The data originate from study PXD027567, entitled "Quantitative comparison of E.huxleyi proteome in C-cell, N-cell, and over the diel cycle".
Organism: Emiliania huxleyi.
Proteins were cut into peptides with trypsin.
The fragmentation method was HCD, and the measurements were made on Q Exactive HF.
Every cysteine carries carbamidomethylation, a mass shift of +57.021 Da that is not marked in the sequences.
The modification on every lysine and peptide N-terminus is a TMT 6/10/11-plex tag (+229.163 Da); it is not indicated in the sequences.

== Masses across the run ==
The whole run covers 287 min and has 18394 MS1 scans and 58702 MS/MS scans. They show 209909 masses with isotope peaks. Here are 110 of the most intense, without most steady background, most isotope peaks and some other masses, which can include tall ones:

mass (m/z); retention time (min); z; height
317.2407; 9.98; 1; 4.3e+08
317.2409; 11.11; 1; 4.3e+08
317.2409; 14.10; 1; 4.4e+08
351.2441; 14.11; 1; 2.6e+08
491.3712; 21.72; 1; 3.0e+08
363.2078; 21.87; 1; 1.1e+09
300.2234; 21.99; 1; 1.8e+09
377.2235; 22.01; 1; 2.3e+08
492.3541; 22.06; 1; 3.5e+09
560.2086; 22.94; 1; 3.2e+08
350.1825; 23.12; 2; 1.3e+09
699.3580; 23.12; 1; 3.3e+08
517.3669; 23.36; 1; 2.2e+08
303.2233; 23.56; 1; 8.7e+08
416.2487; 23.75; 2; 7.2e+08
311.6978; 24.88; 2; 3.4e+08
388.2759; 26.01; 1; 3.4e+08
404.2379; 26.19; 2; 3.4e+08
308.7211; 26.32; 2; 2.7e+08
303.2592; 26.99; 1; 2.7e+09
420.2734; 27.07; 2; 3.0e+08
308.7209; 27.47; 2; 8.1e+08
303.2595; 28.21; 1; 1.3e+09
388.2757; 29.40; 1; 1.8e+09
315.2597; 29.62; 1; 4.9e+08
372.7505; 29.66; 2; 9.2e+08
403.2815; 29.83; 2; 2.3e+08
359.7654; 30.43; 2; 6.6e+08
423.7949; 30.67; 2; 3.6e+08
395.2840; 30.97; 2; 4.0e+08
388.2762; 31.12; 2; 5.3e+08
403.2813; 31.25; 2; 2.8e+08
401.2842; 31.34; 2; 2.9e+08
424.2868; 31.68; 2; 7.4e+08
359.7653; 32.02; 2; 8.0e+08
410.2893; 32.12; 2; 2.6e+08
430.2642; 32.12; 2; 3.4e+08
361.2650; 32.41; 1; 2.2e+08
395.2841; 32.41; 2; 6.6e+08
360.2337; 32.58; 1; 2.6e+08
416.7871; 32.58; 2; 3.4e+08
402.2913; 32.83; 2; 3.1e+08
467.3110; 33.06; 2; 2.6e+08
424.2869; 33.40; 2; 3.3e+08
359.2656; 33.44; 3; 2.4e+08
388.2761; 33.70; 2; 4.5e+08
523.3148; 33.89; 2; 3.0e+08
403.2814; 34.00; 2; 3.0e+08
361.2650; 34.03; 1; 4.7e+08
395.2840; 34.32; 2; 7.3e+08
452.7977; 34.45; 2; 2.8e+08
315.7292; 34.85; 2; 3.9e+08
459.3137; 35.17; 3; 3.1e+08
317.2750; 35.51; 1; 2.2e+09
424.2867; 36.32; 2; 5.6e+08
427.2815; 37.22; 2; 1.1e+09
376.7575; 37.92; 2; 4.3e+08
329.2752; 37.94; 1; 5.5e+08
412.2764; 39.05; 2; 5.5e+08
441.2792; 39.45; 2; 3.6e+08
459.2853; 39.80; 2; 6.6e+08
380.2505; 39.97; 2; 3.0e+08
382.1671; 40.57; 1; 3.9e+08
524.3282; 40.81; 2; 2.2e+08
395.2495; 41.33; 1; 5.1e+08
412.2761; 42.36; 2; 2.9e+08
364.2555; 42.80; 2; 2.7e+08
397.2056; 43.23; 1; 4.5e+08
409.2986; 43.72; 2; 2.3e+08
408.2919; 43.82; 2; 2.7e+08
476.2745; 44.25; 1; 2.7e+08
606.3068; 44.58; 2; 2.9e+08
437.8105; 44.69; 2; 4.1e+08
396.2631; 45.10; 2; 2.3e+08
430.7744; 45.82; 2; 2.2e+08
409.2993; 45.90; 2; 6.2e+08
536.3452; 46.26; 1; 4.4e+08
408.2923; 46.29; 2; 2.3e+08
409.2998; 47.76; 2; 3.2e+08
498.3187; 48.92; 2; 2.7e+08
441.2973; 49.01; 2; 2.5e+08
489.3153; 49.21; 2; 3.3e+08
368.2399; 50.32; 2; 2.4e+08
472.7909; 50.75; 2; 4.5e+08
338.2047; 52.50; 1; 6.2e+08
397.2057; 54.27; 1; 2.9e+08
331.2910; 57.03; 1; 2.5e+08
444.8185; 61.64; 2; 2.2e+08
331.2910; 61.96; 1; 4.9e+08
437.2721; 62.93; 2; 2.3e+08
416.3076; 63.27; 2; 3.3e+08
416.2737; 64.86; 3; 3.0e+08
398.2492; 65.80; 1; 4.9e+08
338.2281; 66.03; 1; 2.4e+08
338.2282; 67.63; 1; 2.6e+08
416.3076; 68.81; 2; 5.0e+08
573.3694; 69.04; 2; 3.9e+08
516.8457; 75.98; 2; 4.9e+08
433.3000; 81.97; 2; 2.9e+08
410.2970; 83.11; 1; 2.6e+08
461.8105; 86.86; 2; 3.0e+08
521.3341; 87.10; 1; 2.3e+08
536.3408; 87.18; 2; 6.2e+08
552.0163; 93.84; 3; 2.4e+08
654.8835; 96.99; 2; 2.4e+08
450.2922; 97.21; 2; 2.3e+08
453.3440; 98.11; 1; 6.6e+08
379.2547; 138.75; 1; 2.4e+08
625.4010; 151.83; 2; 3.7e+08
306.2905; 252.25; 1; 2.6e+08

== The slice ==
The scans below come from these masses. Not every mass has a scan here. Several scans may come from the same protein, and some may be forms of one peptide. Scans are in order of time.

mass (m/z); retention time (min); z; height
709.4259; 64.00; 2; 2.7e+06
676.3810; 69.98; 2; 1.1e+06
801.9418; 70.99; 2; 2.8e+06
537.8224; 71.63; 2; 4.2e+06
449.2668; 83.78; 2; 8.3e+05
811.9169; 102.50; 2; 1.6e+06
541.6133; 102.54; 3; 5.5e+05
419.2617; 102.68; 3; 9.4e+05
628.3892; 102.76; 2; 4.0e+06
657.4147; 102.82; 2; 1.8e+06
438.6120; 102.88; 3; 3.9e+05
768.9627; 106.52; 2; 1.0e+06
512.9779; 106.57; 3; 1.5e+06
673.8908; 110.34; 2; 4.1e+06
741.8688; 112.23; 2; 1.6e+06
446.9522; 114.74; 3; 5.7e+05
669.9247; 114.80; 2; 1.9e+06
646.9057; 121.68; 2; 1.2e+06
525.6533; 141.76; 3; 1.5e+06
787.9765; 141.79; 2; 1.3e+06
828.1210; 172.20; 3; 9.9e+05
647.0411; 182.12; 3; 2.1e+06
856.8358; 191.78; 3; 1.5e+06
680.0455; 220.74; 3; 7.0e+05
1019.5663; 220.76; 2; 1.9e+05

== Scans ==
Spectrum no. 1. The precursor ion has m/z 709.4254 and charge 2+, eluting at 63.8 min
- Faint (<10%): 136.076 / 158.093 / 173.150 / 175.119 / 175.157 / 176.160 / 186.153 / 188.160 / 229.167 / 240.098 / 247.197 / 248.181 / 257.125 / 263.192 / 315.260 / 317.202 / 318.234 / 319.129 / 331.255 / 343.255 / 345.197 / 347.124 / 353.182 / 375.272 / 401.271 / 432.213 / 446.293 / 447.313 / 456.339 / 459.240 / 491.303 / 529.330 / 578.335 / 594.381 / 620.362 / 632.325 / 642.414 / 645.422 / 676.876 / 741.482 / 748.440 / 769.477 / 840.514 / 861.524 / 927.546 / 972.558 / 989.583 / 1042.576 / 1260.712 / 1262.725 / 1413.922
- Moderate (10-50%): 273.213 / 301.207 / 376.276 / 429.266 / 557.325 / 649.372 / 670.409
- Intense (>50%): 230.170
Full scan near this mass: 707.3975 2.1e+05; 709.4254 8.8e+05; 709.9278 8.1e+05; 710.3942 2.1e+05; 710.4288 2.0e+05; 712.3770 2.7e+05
Best match: AQQLVASDK
Chance of being right: 0.99
Runners-up: n/a
From: Uncharacterized protein (EMIHUDRAFT_448167, R1BWX3)
Peak identities: 230.170 = tag ion; 257.125 = int. QQ; 273.213 = a1; 301.207 = b1; 376.276 = y1; 401.271 = a2; 429.266 = b2; 491.303 = y2; 529.330 = a3; 557.325 = b3; 578.335 = y3; 642.414 = a4; 649.372 = y4; 670.409 = b4; 741.482 = a5; 748.440 = y5; 769.477 = b5; 840.514 = b6; 861.524 = y6; 927.546 = b7; 972.558 = y7-NH3; 989.583 = y7; 1042.576 = b8

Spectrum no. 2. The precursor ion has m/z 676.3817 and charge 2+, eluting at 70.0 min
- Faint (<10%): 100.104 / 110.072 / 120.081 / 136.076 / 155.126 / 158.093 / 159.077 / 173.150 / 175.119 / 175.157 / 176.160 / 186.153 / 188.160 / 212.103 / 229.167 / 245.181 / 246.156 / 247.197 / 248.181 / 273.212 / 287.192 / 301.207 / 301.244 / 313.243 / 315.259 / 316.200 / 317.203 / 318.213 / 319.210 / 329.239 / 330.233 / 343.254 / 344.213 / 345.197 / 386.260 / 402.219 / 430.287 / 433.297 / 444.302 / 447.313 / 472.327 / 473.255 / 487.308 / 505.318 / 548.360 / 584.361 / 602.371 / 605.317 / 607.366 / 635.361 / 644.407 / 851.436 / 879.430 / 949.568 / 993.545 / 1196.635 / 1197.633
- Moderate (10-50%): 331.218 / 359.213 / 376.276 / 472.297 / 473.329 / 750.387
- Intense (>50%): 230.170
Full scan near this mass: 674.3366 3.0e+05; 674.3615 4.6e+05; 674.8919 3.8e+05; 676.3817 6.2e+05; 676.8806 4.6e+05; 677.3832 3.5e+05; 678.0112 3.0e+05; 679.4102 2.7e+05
Best match: EIYDEPK
Chance of being right: 0.99
Runners-up: n/a
From: Protein kinase domain-containing protein (EMIHUDRAFT_432669, R1CCX2)
Peak identities: 136.076 = immonium Y; 230.170 = tag ion; 331.218 = a1; 359.213 = b1; 376.276 = y1; 444.302 = a2; 472.297 = b2; 473.329 = y2; 584.361 = y3-H2O; 602.371 = y3; 607.366 = a3; 635.361 = b3; 750.387 = b4; 851.436 = a5; 879.430 = b5; 993.545 = y6

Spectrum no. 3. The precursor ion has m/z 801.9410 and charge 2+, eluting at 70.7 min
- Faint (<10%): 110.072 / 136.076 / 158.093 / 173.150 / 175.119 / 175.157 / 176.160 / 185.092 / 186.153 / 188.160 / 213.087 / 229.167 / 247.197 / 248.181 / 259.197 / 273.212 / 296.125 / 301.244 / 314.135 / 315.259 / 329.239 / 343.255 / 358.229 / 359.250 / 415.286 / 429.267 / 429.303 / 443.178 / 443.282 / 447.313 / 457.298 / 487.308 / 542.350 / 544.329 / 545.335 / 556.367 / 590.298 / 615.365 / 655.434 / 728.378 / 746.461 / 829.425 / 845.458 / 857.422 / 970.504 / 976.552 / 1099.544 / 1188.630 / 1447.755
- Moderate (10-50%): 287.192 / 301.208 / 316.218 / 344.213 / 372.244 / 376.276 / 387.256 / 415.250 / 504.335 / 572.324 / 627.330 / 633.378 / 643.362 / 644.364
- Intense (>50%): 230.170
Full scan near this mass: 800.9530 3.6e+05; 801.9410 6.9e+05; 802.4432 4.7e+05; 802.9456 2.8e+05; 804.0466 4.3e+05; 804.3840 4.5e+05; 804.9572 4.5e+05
Best match: GGAPDTELEGAK
Chance of being right: 0.99
Runners-up: n/a
From: Protein kinase domain-containing protein (EMIHUDRAFT_432669, R1CCX2)
Peak identities: 185.092 = int. PD-CO; 213.087 = int. PD; 230.170 = tag ion; 259.197 = a1; 287.192 = b1; 296.125 = int. PDT-H2O; 314.135 = int. PDT; 316.218 = a2; 344.213 = b2; 359.250 = y1-NH3; 376.276 = y1; 387.256 = a3; 415.250 = b3; 429.303 = y2-H2O; 443.178 = int. PDTE; 447.313 = y2; 487.308 = y3-NH3; 504.335 = y3; 615.365 = y4-H2O; 627.330 = b5; 633.378 = y4; 728.378 = b6; 746.461 = y5; 829.425 = a7; 857.422 = b7; 970.504 = b8; 976.552 = y7; 1099.544 = b9; 1188.630 = y9

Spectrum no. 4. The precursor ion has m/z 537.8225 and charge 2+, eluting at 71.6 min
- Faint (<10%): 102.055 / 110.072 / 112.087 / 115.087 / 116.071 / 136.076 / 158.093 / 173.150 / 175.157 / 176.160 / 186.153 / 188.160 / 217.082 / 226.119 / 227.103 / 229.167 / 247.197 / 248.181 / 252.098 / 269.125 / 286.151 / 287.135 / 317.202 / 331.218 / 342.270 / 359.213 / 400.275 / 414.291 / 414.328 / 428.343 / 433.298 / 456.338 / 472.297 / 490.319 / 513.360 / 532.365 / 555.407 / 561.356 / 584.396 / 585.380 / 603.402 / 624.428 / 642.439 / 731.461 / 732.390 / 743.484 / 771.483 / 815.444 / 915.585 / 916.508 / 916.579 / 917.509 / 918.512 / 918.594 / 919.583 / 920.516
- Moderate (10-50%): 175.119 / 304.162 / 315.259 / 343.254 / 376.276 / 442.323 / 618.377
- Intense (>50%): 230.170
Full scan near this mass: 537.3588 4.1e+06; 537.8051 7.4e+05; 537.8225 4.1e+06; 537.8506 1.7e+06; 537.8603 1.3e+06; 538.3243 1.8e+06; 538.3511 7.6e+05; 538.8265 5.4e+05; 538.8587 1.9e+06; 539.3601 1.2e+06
Best match: LVLSEER
Chance of being right: 0.98
Runners-up: n/a
From: AAA+ ATPase domain-containing protein (EHUX00137_LOCUS21229, A0A7S3WHB1)
Peak identities: 102.055 = immonium E; 112.087 = immonium R-NH3; 158.093 = y1-NH3; 175.119 = y1; 230.170 = tag ion; 286.151 = y2-H2O; 287.135 = y2-NH3; 304.162 = y2; 315.259 = a1; 343.254 = b1; 414.328 = a2; 442.323 = b2; 555.407 = b3; 624.428 = b4-H2O; 642.439 = b4; 732.390 = y6; 743.484 = a5; 771.483 = b5
Probably co-isolated: LIGAGGK, charge 2, m/z 537.36; its peaks: 376.276 = y1; 433.298 = y2; 456.338 = b2; 490.319 = y3; 513.360 = b3; 561.356 = y4; 584.396 = b4; 618.377 = y5; 731.461 = y6

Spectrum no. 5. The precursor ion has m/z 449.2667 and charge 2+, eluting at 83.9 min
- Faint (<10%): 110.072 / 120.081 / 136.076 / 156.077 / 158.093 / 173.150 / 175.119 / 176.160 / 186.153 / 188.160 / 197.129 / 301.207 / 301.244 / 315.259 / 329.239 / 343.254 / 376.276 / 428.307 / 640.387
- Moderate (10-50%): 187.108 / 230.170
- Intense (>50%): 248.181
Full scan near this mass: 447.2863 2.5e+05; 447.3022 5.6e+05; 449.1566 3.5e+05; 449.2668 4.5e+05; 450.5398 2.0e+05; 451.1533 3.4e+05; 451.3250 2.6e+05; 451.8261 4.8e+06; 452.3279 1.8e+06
Best match: no reliable match

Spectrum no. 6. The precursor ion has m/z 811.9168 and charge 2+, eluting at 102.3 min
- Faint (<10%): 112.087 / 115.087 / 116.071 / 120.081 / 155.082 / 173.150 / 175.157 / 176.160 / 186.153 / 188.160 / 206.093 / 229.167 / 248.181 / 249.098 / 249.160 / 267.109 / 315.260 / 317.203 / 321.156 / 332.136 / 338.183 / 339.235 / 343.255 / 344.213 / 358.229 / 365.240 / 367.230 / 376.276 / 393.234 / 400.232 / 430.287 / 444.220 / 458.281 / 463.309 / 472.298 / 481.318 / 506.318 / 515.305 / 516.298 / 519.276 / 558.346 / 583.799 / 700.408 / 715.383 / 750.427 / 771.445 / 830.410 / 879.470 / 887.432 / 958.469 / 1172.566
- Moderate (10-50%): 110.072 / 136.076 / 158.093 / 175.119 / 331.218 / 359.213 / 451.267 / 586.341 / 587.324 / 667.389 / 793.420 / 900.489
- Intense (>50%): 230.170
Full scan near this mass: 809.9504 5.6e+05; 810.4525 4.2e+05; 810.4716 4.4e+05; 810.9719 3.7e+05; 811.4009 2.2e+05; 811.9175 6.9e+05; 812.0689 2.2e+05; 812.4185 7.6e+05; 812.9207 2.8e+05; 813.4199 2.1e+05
Best match: EVGAEDGAVDIYR
Chance of being right: 0.99
Runners-up: n/a
From: Mitochondrial fission process protein 1 (EMIHUDRAFT_249897, R1DCB8)
Peak identities: 112.087 = immonium R-NH3; 136.076 = immonium Y; 158.093 = y1-NH3; 175.119 = y1; 230.170 = tag ion; 321.156 = y2-NH3; 331.218 = a1; 338.183 = y2; 359.213 = b1; 430.287 = a2; 451.267 = y3; 458.281 = b2; 515.305 = b3; 558.346 = a4; 586.341 = b4; 715.383 = b5; 793.420 = y7; 830.410 = b6; 887.432 = b7; 958.469 = b8; 1172.566 = b10

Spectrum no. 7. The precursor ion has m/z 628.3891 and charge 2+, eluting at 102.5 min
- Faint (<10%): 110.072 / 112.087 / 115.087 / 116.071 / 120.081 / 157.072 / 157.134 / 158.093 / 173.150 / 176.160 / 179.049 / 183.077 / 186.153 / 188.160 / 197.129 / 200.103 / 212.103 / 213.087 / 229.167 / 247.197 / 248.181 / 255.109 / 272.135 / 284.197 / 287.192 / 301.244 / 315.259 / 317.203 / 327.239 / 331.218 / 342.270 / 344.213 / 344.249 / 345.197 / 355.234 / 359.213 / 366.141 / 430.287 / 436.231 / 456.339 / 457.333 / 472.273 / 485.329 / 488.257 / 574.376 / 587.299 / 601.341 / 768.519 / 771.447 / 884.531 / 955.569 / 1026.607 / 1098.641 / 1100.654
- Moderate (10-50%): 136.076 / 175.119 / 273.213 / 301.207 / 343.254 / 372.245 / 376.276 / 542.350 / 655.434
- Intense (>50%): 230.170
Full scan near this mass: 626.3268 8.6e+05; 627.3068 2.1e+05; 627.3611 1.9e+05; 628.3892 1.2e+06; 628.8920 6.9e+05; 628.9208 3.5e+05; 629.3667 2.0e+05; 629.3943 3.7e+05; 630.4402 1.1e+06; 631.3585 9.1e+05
Best match: AALGIIAQNR
Chance of being right: 0.99
Runners-up: n/a
From: Protein kinase domain-containing protein (EMIHUDRAFT_432669, R1CCX2)
Peak identities: 112.087 = immonium R-NH3; 158.093 = y1-NH3; 175.119 = y1; 230.170 = tag ion; 272.135 = y2-NH3; 273.213 = a1; 284.197 = int. LGI; 301.207 = b1; 344.249 = a2; 355.234 = int. ALGI; 372.245 = b2; 457.333 = a3; 485.329 = b3; 488.257 = y4; 542.350 = b4; 601.341 = y5; 655.434 = b5; 768.519 = b6; 771.447 = y7; 884.531 = y8; 955.569 = y9

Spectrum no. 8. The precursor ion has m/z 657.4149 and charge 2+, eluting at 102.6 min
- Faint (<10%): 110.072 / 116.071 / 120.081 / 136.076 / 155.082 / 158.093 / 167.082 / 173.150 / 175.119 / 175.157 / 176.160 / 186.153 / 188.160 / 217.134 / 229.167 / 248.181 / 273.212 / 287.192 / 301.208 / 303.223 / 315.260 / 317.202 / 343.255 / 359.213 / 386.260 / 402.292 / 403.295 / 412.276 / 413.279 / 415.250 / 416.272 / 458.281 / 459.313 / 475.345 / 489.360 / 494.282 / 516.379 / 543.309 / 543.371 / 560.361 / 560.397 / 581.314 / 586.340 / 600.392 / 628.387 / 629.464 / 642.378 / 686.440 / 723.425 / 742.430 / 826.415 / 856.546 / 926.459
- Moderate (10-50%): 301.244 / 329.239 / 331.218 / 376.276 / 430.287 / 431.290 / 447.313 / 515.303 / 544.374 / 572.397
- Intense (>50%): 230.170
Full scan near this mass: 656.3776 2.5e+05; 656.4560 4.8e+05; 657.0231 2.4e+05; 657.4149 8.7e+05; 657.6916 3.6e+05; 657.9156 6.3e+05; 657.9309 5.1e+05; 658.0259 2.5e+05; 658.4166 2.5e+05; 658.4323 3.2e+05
Best match: VEGLNPVK
Chance of being right: 0.99
Runners-up: n/a
From: AAA+ ATPase domain-containing protein (EHUX00137_LOCUS21229, A0A7S3WHB1)
Peak identities: 230.170 = tag ion; 301.244 = a1; 329.239 = b1; 376.276 = y1; 430.287 = a2; 458.281 = b2; 475.345 = y2; 515.303 = b3; 572.397 = y3; 600.392 = a4; 628.387 = b4; 686.440 = y4; 742.430 = b5; 856.546 = y6

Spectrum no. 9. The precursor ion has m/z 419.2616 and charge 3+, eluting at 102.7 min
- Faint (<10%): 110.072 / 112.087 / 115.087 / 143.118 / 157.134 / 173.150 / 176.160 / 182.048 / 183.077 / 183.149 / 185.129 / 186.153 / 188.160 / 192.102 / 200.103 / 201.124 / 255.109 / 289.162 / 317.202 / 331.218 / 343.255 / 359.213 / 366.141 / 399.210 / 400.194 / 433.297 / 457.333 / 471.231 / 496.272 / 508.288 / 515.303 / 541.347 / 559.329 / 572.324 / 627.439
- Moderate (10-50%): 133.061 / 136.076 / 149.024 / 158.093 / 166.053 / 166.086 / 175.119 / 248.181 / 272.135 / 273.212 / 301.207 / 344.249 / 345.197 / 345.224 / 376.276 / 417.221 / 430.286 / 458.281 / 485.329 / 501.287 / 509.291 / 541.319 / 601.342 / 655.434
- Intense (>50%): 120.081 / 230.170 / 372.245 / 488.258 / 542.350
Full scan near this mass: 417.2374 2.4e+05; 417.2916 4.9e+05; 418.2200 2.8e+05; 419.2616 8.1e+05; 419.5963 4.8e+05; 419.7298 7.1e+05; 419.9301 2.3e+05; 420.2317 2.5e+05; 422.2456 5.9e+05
Same neutral mass as scan 7, at another charge and at about the same time. Recurring here: scan 7's b1, b2, b3, b4, b5, y1, y4 and y5.
Best match: AALGIIAQNR
Chance of being right: 0.99
Runners-up: n/a
From: Protein kinase domain-containing protein (EMIHUDRAFT_432669, R1CCX2)
Peak identities: 112.087 = immonium R-NH3; 157.134 = int. AL-CO; 158.093 = y1-NH3; 175.119 = y1; 185.129 = int. AL; 200.103 = int. AQ; 230.170 = tag ion; 272.135 = y2-NH3; 273.212 = a1; 289.162 = y2; 301.207 = b1; 344.249 = a2; 372.245 = b2; 399.210 = y3-H2O; 400.194 = y3-NH3; 417.221 = y3; 457.333 = a3; 471.231 = y4-NH3; 485.329 = b3; 488.258 = y4; 542.350 = b4; 601.342 = y5; 627.439 = a5; 655.434 = b5

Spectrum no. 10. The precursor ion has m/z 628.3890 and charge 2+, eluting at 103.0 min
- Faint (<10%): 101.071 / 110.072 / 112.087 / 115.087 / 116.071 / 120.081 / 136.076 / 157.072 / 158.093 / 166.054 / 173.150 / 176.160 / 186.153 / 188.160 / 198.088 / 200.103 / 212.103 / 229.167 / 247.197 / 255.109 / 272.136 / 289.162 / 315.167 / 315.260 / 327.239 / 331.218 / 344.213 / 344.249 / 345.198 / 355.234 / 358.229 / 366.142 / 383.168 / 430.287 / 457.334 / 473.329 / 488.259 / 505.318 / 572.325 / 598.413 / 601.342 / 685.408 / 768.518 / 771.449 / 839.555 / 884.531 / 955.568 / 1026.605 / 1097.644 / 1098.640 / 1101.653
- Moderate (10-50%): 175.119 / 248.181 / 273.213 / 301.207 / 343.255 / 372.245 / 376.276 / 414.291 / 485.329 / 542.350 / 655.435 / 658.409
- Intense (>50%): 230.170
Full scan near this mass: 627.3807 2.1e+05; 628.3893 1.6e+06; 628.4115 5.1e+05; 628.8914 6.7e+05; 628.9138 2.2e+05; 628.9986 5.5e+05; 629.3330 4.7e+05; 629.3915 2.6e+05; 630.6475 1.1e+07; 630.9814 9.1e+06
The same precursor as scan 7. Shared peaks include scan 7's b5, b6, y1, y4, y5, y7, y8 and y9.
Best match: AALGIIAQNR
Chance of being right: 0.99
Runners-up: n/a
From: Protein kinase domain-containing protein (EMIHUDRAFT_432669, R1CCX2)
Peak identities: 101.071 = immonium Q; 112.087 = immonium R-NH3; 158.093 = y1-NH3; 175.119 = y1; 230.170 = tag ion; 272.136 = y2-NH3; 273.213 = a1; 289.162 = y2; 301.207 = b1; 344.249 = a2; 355.234 = int. ALGI; 372.245 = b2; 457.334 = a3; 485.329 = b3; 488.259 = y4; 542.350 = b4; 601.342 = y5; 655.435 = b5; 768.518 = b6; 771.449 = y7; 839.555 = b7; 884.531 = y8; 955.568 = y9

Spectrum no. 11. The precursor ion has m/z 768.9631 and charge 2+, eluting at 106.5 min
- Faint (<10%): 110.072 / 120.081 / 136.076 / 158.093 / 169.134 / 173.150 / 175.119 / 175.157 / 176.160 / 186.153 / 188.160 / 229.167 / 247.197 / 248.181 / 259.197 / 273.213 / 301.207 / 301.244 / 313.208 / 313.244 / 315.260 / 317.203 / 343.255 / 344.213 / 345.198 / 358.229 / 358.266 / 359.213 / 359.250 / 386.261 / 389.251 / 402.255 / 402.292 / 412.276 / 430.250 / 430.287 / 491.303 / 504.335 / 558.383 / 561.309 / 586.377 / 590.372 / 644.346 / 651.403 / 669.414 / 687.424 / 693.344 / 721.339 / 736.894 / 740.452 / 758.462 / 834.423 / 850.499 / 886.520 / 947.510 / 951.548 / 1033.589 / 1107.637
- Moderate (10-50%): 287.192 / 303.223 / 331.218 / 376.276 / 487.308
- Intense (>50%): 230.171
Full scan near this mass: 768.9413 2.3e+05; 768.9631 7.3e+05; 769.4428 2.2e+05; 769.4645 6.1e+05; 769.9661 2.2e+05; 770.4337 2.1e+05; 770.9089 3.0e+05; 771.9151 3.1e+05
Best match: TVGVTAQFQK
Chance of being right: 0.99
Runners-up: n/a
From: AAA+ ATPase domain-containing protein (EHUX00137_LOCUS21229, A0A7S3WHB1)
Peak identities: 120.081 = immonium F; 230.171 = tag ion; 303.223 = a1; 331.218 = b1; 358.266 = y1-H2O; 359.250 = y1-NH3; 376.276 = y1; 402.292 = a2; 412.276 = b2-H2O; 430.287 = b2; 487.308 = b3; 504.335 = y2; 558.383 = a4; 586.377 = b4; 651.403 = y3; 669.414 = b5-H2O; 687.424 = b5; 740.452 = b6-H2O; 758.462 = b6; 850.499 = y5; 886.520 = b7; 951.548 = y6; 1033.589 = b8; 1107.637 = y8

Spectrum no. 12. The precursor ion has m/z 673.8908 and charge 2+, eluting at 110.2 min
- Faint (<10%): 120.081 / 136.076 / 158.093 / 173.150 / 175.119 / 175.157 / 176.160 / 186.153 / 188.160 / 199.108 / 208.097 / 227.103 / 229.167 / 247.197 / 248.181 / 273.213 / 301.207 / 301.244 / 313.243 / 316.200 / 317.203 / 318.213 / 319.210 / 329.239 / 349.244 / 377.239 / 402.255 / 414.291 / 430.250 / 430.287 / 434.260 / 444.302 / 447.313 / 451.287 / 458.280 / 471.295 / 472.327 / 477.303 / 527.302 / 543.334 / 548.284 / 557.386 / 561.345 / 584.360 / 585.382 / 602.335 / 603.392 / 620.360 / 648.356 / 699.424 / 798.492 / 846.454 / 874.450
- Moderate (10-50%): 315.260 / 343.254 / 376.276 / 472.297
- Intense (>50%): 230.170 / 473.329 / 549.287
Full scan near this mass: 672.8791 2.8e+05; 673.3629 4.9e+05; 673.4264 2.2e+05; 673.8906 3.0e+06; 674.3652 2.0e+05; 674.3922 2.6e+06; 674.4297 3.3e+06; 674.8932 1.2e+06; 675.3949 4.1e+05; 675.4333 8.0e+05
Best match: FGDVPEPK
Chance of being right: 0.99
Runners-up: n/a
From: Mitochondrial fission process protein 1 (EMIHUDRAFT_249897, R1DCB8)
Peak identities: 120.081 = immonium F; 230.170 = tag ion; 349.244 = a1; 376.276 = y1; 377.239 = b1; 434.260 = b2; 473.329 = y2; 549.287 = b3; 584.360 = y3-H2O; 620.360 = a4; 648.356 = b4; 699.424 = y4; 798.492 = y5; 846.454 = a6; 874.450 = b6

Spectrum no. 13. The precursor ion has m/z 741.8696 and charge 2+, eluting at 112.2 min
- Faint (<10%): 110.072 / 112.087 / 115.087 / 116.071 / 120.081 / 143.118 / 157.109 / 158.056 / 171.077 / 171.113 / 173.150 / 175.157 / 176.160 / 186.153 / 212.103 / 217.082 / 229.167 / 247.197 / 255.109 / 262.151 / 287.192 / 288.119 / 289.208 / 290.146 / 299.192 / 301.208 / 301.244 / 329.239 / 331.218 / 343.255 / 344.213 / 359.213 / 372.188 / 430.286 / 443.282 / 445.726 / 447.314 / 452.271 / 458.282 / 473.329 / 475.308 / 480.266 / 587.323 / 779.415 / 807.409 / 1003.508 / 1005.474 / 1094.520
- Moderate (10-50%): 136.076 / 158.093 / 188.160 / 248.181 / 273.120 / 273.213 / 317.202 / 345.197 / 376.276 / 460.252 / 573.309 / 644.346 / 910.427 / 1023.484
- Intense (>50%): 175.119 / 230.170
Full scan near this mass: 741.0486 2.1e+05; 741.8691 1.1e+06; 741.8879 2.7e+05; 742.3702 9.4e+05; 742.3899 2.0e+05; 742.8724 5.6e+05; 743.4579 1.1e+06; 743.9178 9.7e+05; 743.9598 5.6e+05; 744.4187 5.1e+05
Best match: DLDAYTDAVDR
Chance of being right: 0.99
Runners-up: n/a
From: Uncharacterized protein (EMIHUDRAFT_448167, R1BWX3)
Peak identities: 112.087 = immonium R-NH3; 136.076 = immonium Y; 143.118 = int. AV-CO; 157.109 = y1-H2O; 158.093 = y1-NH3; 171.113 = int. AV; 175.119 = y1; 217.082 = int. TD; 230.170 = tag ion; 273.120 = y2-NH3; 288.119 = int. TDA; 290.146 = y2; 317.202 = a1; 345.197 = b1; 372.188 = y3-NH3; 430.286 = a2; 458.282 = b2; 460.252 = y4; 573.309 = b3; 644.346 = b4; 779.415 = a5; 807.409 = b5; 910.427 = y8; 1005.474 = b7-H2O; 1023.484 = b7; 1094.520 = b8

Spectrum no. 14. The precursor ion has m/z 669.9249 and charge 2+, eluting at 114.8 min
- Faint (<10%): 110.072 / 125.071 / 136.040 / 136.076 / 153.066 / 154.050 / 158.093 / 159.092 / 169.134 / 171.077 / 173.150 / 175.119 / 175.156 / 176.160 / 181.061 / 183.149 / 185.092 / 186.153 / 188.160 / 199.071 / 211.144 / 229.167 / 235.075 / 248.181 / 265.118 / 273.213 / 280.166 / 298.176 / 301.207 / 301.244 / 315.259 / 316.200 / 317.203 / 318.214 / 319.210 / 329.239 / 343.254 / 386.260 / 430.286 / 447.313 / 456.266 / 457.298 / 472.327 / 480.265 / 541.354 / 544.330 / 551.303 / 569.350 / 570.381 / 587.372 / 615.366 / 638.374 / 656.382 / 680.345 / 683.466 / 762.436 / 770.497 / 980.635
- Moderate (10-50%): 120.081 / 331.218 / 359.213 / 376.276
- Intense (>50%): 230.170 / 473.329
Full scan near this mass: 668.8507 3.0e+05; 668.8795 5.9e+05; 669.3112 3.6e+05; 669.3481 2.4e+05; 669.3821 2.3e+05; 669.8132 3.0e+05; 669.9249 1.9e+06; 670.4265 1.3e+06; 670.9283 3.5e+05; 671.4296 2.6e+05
Best match: EPLSPLPK
Chance of being right: 0.98
Runners-up: n/a
From: AAA+ ATPase domain-containing protein (EHUX00137_LOCUS21229, A0A7S3WHB1)
Peak identities: 230.170 = tag ion; 280.166 = int. PLS-H2O; 298.176 = int. PLS; 331.218 = a1; 359.213 = b1; 376.276 = y1; 456.266 = b2; 473.329 = y2; 541.354 = a3; 569.350 = b3; 638.374 = b4-H2O; 656.382 = b4; 683.466 = y4; 770.497 = y5; 980.635 = y7

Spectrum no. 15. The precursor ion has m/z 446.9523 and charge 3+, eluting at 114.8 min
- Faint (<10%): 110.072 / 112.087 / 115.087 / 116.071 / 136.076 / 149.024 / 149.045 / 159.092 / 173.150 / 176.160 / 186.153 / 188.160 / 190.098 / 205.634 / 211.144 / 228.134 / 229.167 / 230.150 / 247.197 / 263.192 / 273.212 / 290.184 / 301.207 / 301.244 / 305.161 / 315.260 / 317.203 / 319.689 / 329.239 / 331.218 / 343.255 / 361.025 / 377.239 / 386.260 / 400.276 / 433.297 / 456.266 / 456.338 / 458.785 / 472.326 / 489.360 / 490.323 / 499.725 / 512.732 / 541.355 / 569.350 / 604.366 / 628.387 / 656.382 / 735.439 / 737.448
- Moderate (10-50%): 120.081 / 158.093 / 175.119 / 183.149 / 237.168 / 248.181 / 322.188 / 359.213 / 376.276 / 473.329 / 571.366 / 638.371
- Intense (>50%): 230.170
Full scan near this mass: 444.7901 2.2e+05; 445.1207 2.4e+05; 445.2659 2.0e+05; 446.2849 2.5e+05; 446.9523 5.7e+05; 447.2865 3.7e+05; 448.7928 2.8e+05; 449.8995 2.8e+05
The same neutral mass as scan 14, in a different charge state and at about the same time. The peaks in common include scan 14's b1, b2, b3, b4, y1 and y2.
Best match: EPLSPLPK
Chance of being right: 0.98
Runners-up: n/a
From: AAA+ ATPase domain-containing protein (EHUX00137_LOCUS21229, A0A7S3WHB1)
Peak identities: 230.170 = tag ion; 237.168 = y2(2+); 331.218 = a1; 359.213 = b1; 376.276 = y1; 377.239 = y5-NH3(2+); 456.266 = b2; 473.329 = y2; 541.355 = a3; 569.350 = b3; 628.387 = a4; 638.371 = b4-H2O; 656.382 = b4

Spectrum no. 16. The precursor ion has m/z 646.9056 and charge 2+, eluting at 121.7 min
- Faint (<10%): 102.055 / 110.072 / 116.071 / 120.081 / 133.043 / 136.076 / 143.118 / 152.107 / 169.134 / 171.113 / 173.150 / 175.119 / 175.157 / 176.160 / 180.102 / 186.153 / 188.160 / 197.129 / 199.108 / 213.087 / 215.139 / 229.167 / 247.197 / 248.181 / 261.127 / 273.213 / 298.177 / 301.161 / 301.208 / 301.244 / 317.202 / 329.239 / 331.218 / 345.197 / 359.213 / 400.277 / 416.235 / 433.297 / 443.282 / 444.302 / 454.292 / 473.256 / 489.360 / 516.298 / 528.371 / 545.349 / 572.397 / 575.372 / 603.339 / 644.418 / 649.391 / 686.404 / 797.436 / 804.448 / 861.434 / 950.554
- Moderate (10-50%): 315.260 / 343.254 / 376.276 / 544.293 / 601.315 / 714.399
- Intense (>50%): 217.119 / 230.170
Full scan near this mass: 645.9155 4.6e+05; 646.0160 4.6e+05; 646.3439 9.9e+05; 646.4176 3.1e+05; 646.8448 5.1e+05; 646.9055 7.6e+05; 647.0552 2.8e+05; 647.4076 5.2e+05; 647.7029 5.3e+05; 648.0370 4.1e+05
Best match: LTTVCIK
Chance of being right: 0.98
Runners-up: n/a
From: Uncharacterized protein (EMIHUDRAFT_448167, R1BWX3)
Peak identities: 133.043 = immonium C(cam); 230.170 = tag ion; 315.260 = a1; 343.254 = b1; 376.276 = y1; 444.302 = b2; 489.360 = y2; 545.349 = b3; 644.418 = b4; 649.391 = y3; 804.448 = b5; 950.554 = y6

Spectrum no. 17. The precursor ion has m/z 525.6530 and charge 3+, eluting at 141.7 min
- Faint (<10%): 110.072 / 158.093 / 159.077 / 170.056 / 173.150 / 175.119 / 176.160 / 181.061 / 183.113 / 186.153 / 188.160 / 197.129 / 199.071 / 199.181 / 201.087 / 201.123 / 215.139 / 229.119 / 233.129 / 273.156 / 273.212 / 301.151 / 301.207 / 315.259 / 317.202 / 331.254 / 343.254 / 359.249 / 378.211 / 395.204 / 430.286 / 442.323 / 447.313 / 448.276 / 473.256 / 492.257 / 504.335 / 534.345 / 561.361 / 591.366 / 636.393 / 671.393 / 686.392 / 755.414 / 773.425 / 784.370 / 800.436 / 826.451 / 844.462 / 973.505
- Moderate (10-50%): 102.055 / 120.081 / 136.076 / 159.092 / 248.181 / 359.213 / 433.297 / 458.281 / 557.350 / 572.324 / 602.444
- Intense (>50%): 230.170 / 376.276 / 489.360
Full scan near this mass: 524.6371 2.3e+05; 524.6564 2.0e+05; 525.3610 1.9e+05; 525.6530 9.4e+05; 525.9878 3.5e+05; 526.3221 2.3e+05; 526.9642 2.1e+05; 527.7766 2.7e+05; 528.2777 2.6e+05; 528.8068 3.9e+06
Best match: EVVESAEILK
Chance of being right: 0.99
Runners-up: n/a
From: Uncharacterized protein (EMIHUDRAFT_448167, R1BWX3)
Peak identities: 102.055 = immonium E; 230.170 = tag ion; 359.213 = b1; 359.249 = y1-NH3; 376.276 = y1; 430.286 = a2; 458.281 = b2; 489.360 = y2; 557.350 = b3; 602.444 = y3; 686.392 = b4; 755.414 = b5-H2O; 773.425 = b5; 826.451 = b6-H2O; 844.462 = b6; 973.505 = b7

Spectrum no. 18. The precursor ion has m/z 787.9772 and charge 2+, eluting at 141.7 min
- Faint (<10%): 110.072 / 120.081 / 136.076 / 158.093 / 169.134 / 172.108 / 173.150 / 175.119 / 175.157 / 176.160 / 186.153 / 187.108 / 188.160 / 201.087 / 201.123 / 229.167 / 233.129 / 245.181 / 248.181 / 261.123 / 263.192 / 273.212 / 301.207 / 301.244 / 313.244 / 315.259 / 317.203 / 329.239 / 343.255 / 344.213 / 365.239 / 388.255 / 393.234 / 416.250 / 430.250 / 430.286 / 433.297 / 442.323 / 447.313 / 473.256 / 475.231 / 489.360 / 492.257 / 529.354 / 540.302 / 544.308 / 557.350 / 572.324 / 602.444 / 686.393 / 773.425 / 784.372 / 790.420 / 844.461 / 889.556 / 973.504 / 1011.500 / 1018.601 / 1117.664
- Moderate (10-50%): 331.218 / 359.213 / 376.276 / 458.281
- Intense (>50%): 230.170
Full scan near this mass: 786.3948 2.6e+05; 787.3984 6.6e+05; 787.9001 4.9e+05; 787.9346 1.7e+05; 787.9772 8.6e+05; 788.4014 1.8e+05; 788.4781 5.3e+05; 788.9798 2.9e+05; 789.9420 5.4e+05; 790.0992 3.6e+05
The same neutral mass as scan 17, at another charge and at about the same time. Recurring here: scan 17's b3, b4, b5, b6, b7, y1, y2 and y3.
Best match: EVVESAEILK
Chance of being right: 0.99
Runners-up: n/a
From: Uncharacterized protein (EMIHUDRAFT_448167, R1BWX3)
Peak identities: 230.170 = tag ion; 331.218 = a1; 359.213 = b1; 376.276 = y1; 430.286 = a2; 458.281 = b2; 489.360 = y2; 529.354 = a3; 557.350 = b3; 602.444 = y3; 686.393 = b4; 773.425 = b5; 844.461 = b6; 889.556 = y6; 973.504 = b7; 1018.601 = y7; 1117.664 = y8
Probably co-isolated: YFEDLNAPYGR, charge 2, m/z 787.40; its peaks: 175.119 = y1; 492.257 = y4; 540.302 = b2; 784.372 = b4; 790.420 = y7; 1011.500 = b6

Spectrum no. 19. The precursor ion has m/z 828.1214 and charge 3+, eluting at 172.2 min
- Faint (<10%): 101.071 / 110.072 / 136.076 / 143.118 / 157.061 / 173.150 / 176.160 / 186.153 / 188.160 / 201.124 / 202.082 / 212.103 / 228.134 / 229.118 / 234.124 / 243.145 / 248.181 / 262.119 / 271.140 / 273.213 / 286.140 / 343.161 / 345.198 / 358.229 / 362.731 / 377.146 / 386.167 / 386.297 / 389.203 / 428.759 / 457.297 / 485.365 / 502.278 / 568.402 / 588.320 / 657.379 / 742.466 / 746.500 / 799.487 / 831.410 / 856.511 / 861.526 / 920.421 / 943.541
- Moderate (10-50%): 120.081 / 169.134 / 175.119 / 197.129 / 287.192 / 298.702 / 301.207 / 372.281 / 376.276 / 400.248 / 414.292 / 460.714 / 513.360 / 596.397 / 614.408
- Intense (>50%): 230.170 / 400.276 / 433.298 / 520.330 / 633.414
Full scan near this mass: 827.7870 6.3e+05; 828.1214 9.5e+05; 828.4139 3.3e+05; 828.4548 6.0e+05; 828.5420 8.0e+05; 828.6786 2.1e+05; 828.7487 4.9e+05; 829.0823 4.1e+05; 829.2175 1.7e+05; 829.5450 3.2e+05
Best match: ALVTQGGSSAGSNFNDIISGK picked at isotope +1
Chance of being right: 0.98
Runners-up: n/a
From: AAA+ ATPase domain-containing protein (EHUX00137_LOCUS21229, A0A7S3WHB1)
Peak identities: 101.071 = immonium Q; 120.081 = immonium F; 201.124 = int. VT; 202.082 = int. SN; 229.118 = int. DI; 230.170 = tag ion; 234.124 = int. NF-CO; 262.119 = int. NF; 273.213 = a1; 301.207 = b1; 343.161 = int. NDI; 376.276 = y1; 377.146 = int. FND; 386.297 = a2; 414.292 = b2; 433.298 = y2; 485.365 = a3; 513.360 = b3; 520.330 = y3; 596.397 = b4-H2O; 614.408 = b4; 633.414 = y4; 742.466 = b5; 746.500 = y5; 799.487 = b6; 856.511 = b7; 861.526 = y6; 943.541 = b8

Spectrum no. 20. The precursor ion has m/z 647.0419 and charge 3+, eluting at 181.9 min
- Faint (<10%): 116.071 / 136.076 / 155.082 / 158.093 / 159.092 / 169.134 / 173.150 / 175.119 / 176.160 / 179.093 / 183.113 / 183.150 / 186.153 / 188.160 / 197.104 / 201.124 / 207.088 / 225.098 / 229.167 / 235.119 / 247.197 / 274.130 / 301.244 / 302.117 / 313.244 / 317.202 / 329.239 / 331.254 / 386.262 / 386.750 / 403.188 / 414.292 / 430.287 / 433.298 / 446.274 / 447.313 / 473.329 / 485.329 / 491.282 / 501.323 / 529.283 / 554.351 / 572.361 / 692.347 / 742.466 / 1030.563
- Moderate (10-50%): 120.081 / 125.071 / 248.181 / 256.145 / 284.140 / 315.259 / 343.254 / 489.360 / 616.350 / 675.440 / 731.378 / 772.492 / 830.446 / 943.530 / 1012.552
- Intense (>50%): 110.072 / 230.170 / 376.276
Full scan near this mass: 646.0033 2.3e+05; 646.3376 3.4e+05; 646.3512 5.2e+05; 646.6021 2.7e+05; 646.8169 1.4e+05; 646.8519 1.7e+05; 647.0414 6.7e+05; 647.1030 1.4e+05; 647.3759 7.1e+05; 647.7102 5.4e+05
Best match: ISADDVLSHPWIK
Chance of being right: 0.99
Runners-up: n/a
From: Protein kinase domain-containing protein (EMIHUDRAFT_432669, R1CCX2)
Peak identities: 110.072 = immonium H; 159.092 = immonium W; 183.113 = int. LS-H2O; 197.104 = int. SH-CO; 201.124 = int. LS; 207.088 = int. SH-H2O; 225.098 = int. SH; 230.170 = tag ion; 235.119 = int. HP; 256.145 = int. PW-CO; 284.140 = int. PW; 315.259 = a1; 343.254 = b1; 376.276 = y1; 386.750 = y4(2+); 430.287 = b2; 473.329 = a3; 489.360 = y2; 501.323 = b3; 616.350 = b4; 675.440 = y3; 731.378 = b5; 772.492 = y4; 830.446 = b6; 943.530 = b7; 1012.552 = b8-H2O; 1030.563 = b8

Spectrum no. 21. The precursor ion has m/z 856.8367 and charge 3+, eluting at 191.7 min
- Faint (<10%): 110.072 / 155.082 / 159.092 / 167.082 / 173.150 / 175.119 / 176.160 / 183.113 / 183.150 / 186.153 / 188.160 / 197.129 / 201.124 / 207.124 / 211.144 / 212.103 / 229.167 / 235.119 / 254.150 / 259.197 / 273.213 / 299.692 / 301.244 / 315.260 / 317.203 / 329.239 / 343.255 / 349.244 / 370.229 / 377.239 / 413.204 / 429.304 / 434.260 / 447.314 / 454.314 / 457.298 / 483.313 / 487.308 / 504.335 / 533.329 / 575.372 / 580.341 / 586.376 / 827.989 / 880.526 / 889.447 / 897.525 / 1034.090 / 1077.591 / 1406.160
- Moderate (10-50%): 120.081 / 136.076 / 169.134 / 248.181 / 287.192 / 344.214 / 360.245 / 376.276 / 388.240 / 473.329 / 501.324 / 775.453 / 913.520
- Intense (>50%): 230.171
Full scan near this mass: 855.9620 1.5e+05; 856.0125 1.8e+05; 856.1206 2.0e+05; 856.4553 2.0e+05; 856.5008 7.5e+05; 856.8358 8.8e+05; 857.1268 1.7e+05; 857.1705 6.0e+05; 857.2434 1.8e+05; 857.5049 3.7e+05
Best match: GTIPISDLALRPITDAEQAK picked at isotope +1
Chance of being right: 0.90
Runners-up: n/a
From: AAA+ ATPase domain-containing protein (EHUX00137_LOCUS21229, A0A7S3WHB1)
Peak identities: 230.171 = tag ion; 259.197 = a1; 287.192 = b1; 360.245 = a2; 370.229 = b2-H2O; 376.276 = y1; 388.240 = b2; 413.204 = int. PISD; 429.304 = y2-H2O; 447.314 = y2; 454.314 = int. LALR; 473.329 = a3; 483.313 = b3-H2O; 501.324 = b3; 575.372 = y3; 775.453 = y5; 827.989 = y13(2+); 913.520 = b7; 1034.090 = y17(2+)

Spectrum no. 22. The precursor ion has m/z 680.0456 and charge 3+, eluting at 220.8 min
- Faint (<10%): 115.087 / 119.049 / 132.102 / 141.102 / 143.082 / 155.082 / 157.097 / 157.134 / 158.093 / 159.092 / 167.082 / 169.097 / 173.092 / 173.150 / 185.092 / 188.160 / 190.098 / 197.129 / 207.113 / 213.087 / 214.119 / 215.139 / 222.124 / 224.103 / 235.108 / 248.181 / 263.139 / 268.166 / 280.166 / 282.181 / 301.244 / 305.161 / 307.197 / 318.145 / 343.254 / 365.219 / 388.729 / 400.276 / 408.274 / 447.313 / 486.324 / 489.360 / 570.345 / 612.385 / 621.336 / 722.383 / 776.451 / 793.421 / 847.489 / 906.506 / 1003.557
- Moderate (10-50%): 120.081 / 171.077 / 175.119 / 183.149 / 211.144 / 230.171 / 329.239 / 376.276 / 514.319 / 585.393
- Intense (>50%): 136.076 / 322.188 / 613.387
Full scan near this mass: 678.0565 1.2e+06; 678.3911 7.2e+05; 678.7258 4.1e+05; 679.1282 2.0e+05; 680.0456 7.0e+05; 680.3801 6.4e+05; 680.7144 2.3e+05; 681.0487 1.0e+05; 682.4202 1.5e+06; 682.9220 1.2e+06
Best match: VANVYATSPLATLADFR
Chance of being right: 0.99
Runners-up: n/a
From: AAA+ ATPase domain-containing protein (EHUX00137_LOCUS21229, A0A7S3WHB1)
Peak identities: 120.081 = immonium F; 136.076 = immonium Y; 155.082 = int. AT-H2O; 157.097 = int. SP-CO; 158.093 = y1-NH3; 167.082 = int. SP-H2O; 173.092 = int. AT; 175.119 = y1; 183.149 = int. PL-CO; 185.092 = int. SP; 197.129 = int. TL-H2O; 207.113 = int. YA-CO; 211.144 = int. PL; 214.119 = int. NV; 215.139 = int. TL; 230.171 = tag ion; 235.108 = int. YA; 263.139 = int. VY; 282.181 = int. PLA; 301.244 = a1; 305.161 = y2-NH3; 322.188 = y2; 329.239 = b1; 400.276 = b2; 486.324 = a3; 514.319 = b3; 585.393 = a4; 613.387 = b4; 621.336 = y5; 722.383 = y6; 776.451 = b5; 793.421 = y7; 847.489 = b6; 906.506 = y8; 1003.557 = y9

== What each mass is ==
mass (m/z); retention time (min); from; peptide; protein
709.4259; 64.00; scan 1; AQQLVASDK; Uncharacterized protein (R1BWX3)
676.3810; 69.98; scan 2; EIYDEPK; Protein kinase domain-containing protein (R1CCX2)
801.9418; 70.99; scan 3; GGAPDTELEGAK; Protein kinase domain-containing protein (R1CCX2)
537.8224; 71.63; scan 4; LVLSEER; AAA+ ATPase domain-containing protein (A0A7S3WHB1)
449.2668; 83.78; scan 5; unlabelled; -
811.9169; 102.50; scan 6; EVGAEDGAVDIYR; Mitochondrial fission process protein 1 (R1DCB8)
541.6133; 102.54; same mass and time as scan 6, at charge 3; EVGAEDGAVDIYR; Mitochondrial fission process protein 1 (R1DCB8)
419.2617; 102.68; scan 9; AALGIIAQNR; Protein kinase domain-containing protein (R1CCX2)
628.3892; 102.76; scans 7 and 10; AALGIIAQNR; Protein kinase domain-containing protein (R1CCX2)
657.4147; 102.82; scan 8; VEGLNPVK; AAA+ ATPase domain-containing protein (A0A7S3WHB1)
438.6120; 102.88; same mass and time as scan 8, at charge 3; VEGLNPVK; AAA+ ATPase domain-containing protein (A0A7S3WHB1)
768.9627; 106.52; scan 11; TVGVTAQFQK; AAA+ ATPase domain-containing protein (A0A7S3WHB1)
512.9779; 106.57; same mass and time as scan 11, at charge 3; TVGVTAQFQK; AAA+ ATPase domain-containing protein (A0A7S3WHB1)
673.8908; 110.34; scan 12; FGDVPEPK; Mitochondrial fission process protein 1 (R1DCB8)
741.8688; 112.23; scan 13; DLDAYTDAVDR; Uncharacterized protein (R1BWX3)
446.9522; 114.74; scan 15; EPLSPLPK; AAA+ ATPase domain-containing protein (A0A7S3WHB1)
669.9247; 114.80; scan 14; EPLSPLPK; AAA+ ATPase domain-containing protein (A0A7S3WHB1)
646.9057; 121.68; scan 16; LTTVCIK; Uncharacterized protein (R1BWX3)
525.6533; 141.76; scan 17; EVVESAEILK; Uncharacterized protein (R1BWX3)
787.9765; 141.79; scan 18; EVVESAEILK; Uncharacterized protein (R1BWX3)
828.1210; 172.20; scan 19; ALVTQGGSSAGSNFNDIISGK picked at isotope +1; AAA+ ATPase domain-containing protein (A0A7S3WHB1)
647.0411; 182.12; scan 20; ISADDVLSHPWIK; Protein kinase domain-containing protein (R1CCX2)
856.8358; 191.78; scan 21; GTIPISDLALRPITDAEQAK picked at isotope +1; AAA+ ATPase domain-containing protein (A0A7S3WHB1)
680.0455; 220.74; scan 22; VANVYATSPLATLADFR; AAA+ ATPase domain-containing protein (A0A7S3WHB1)
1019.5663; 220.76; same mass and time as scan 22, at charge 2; VANVYATSPLATLADFR; AAA+ ATPase domain-containing protein (A0A7S3WHB1)

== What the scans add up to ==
- Scans 1, 13, 16, 17 and 18: 4 peptides of Uncharacterized protein (EMIHUDRAFT_448167, R1BWX3). These scans cover residues 47-53, 94-113 and 152-161 of its 190 residues.
- Scans 2, 3, 7, 9, 10 and 20: 4 peptides of Protein kinase domain-containing protein (EMIHUDRAFT_432669, R1CCX2). These scans cover residues 85-91, 273-297 and 312-321 of its 339 residues.
- Scans 4, 8, 11, 14, 15, 19, 21 and 22: 7 peptides of AAA+ ATPase domain-containing protein (EHUX00137_LOCUS21229, A0A7S3WHB1). These scans cover residues 31-38, 58-74, 341-360, 462-469, 478-484, 490-510 and 700-709 of its 716 residues.
- Scans 6 and 12: 2 peptides of Mitochondrial fission process protein 1 (EMIHUDRAFT_249897, R1DCB8). These scans cover residues 78-98 of its 198 residues.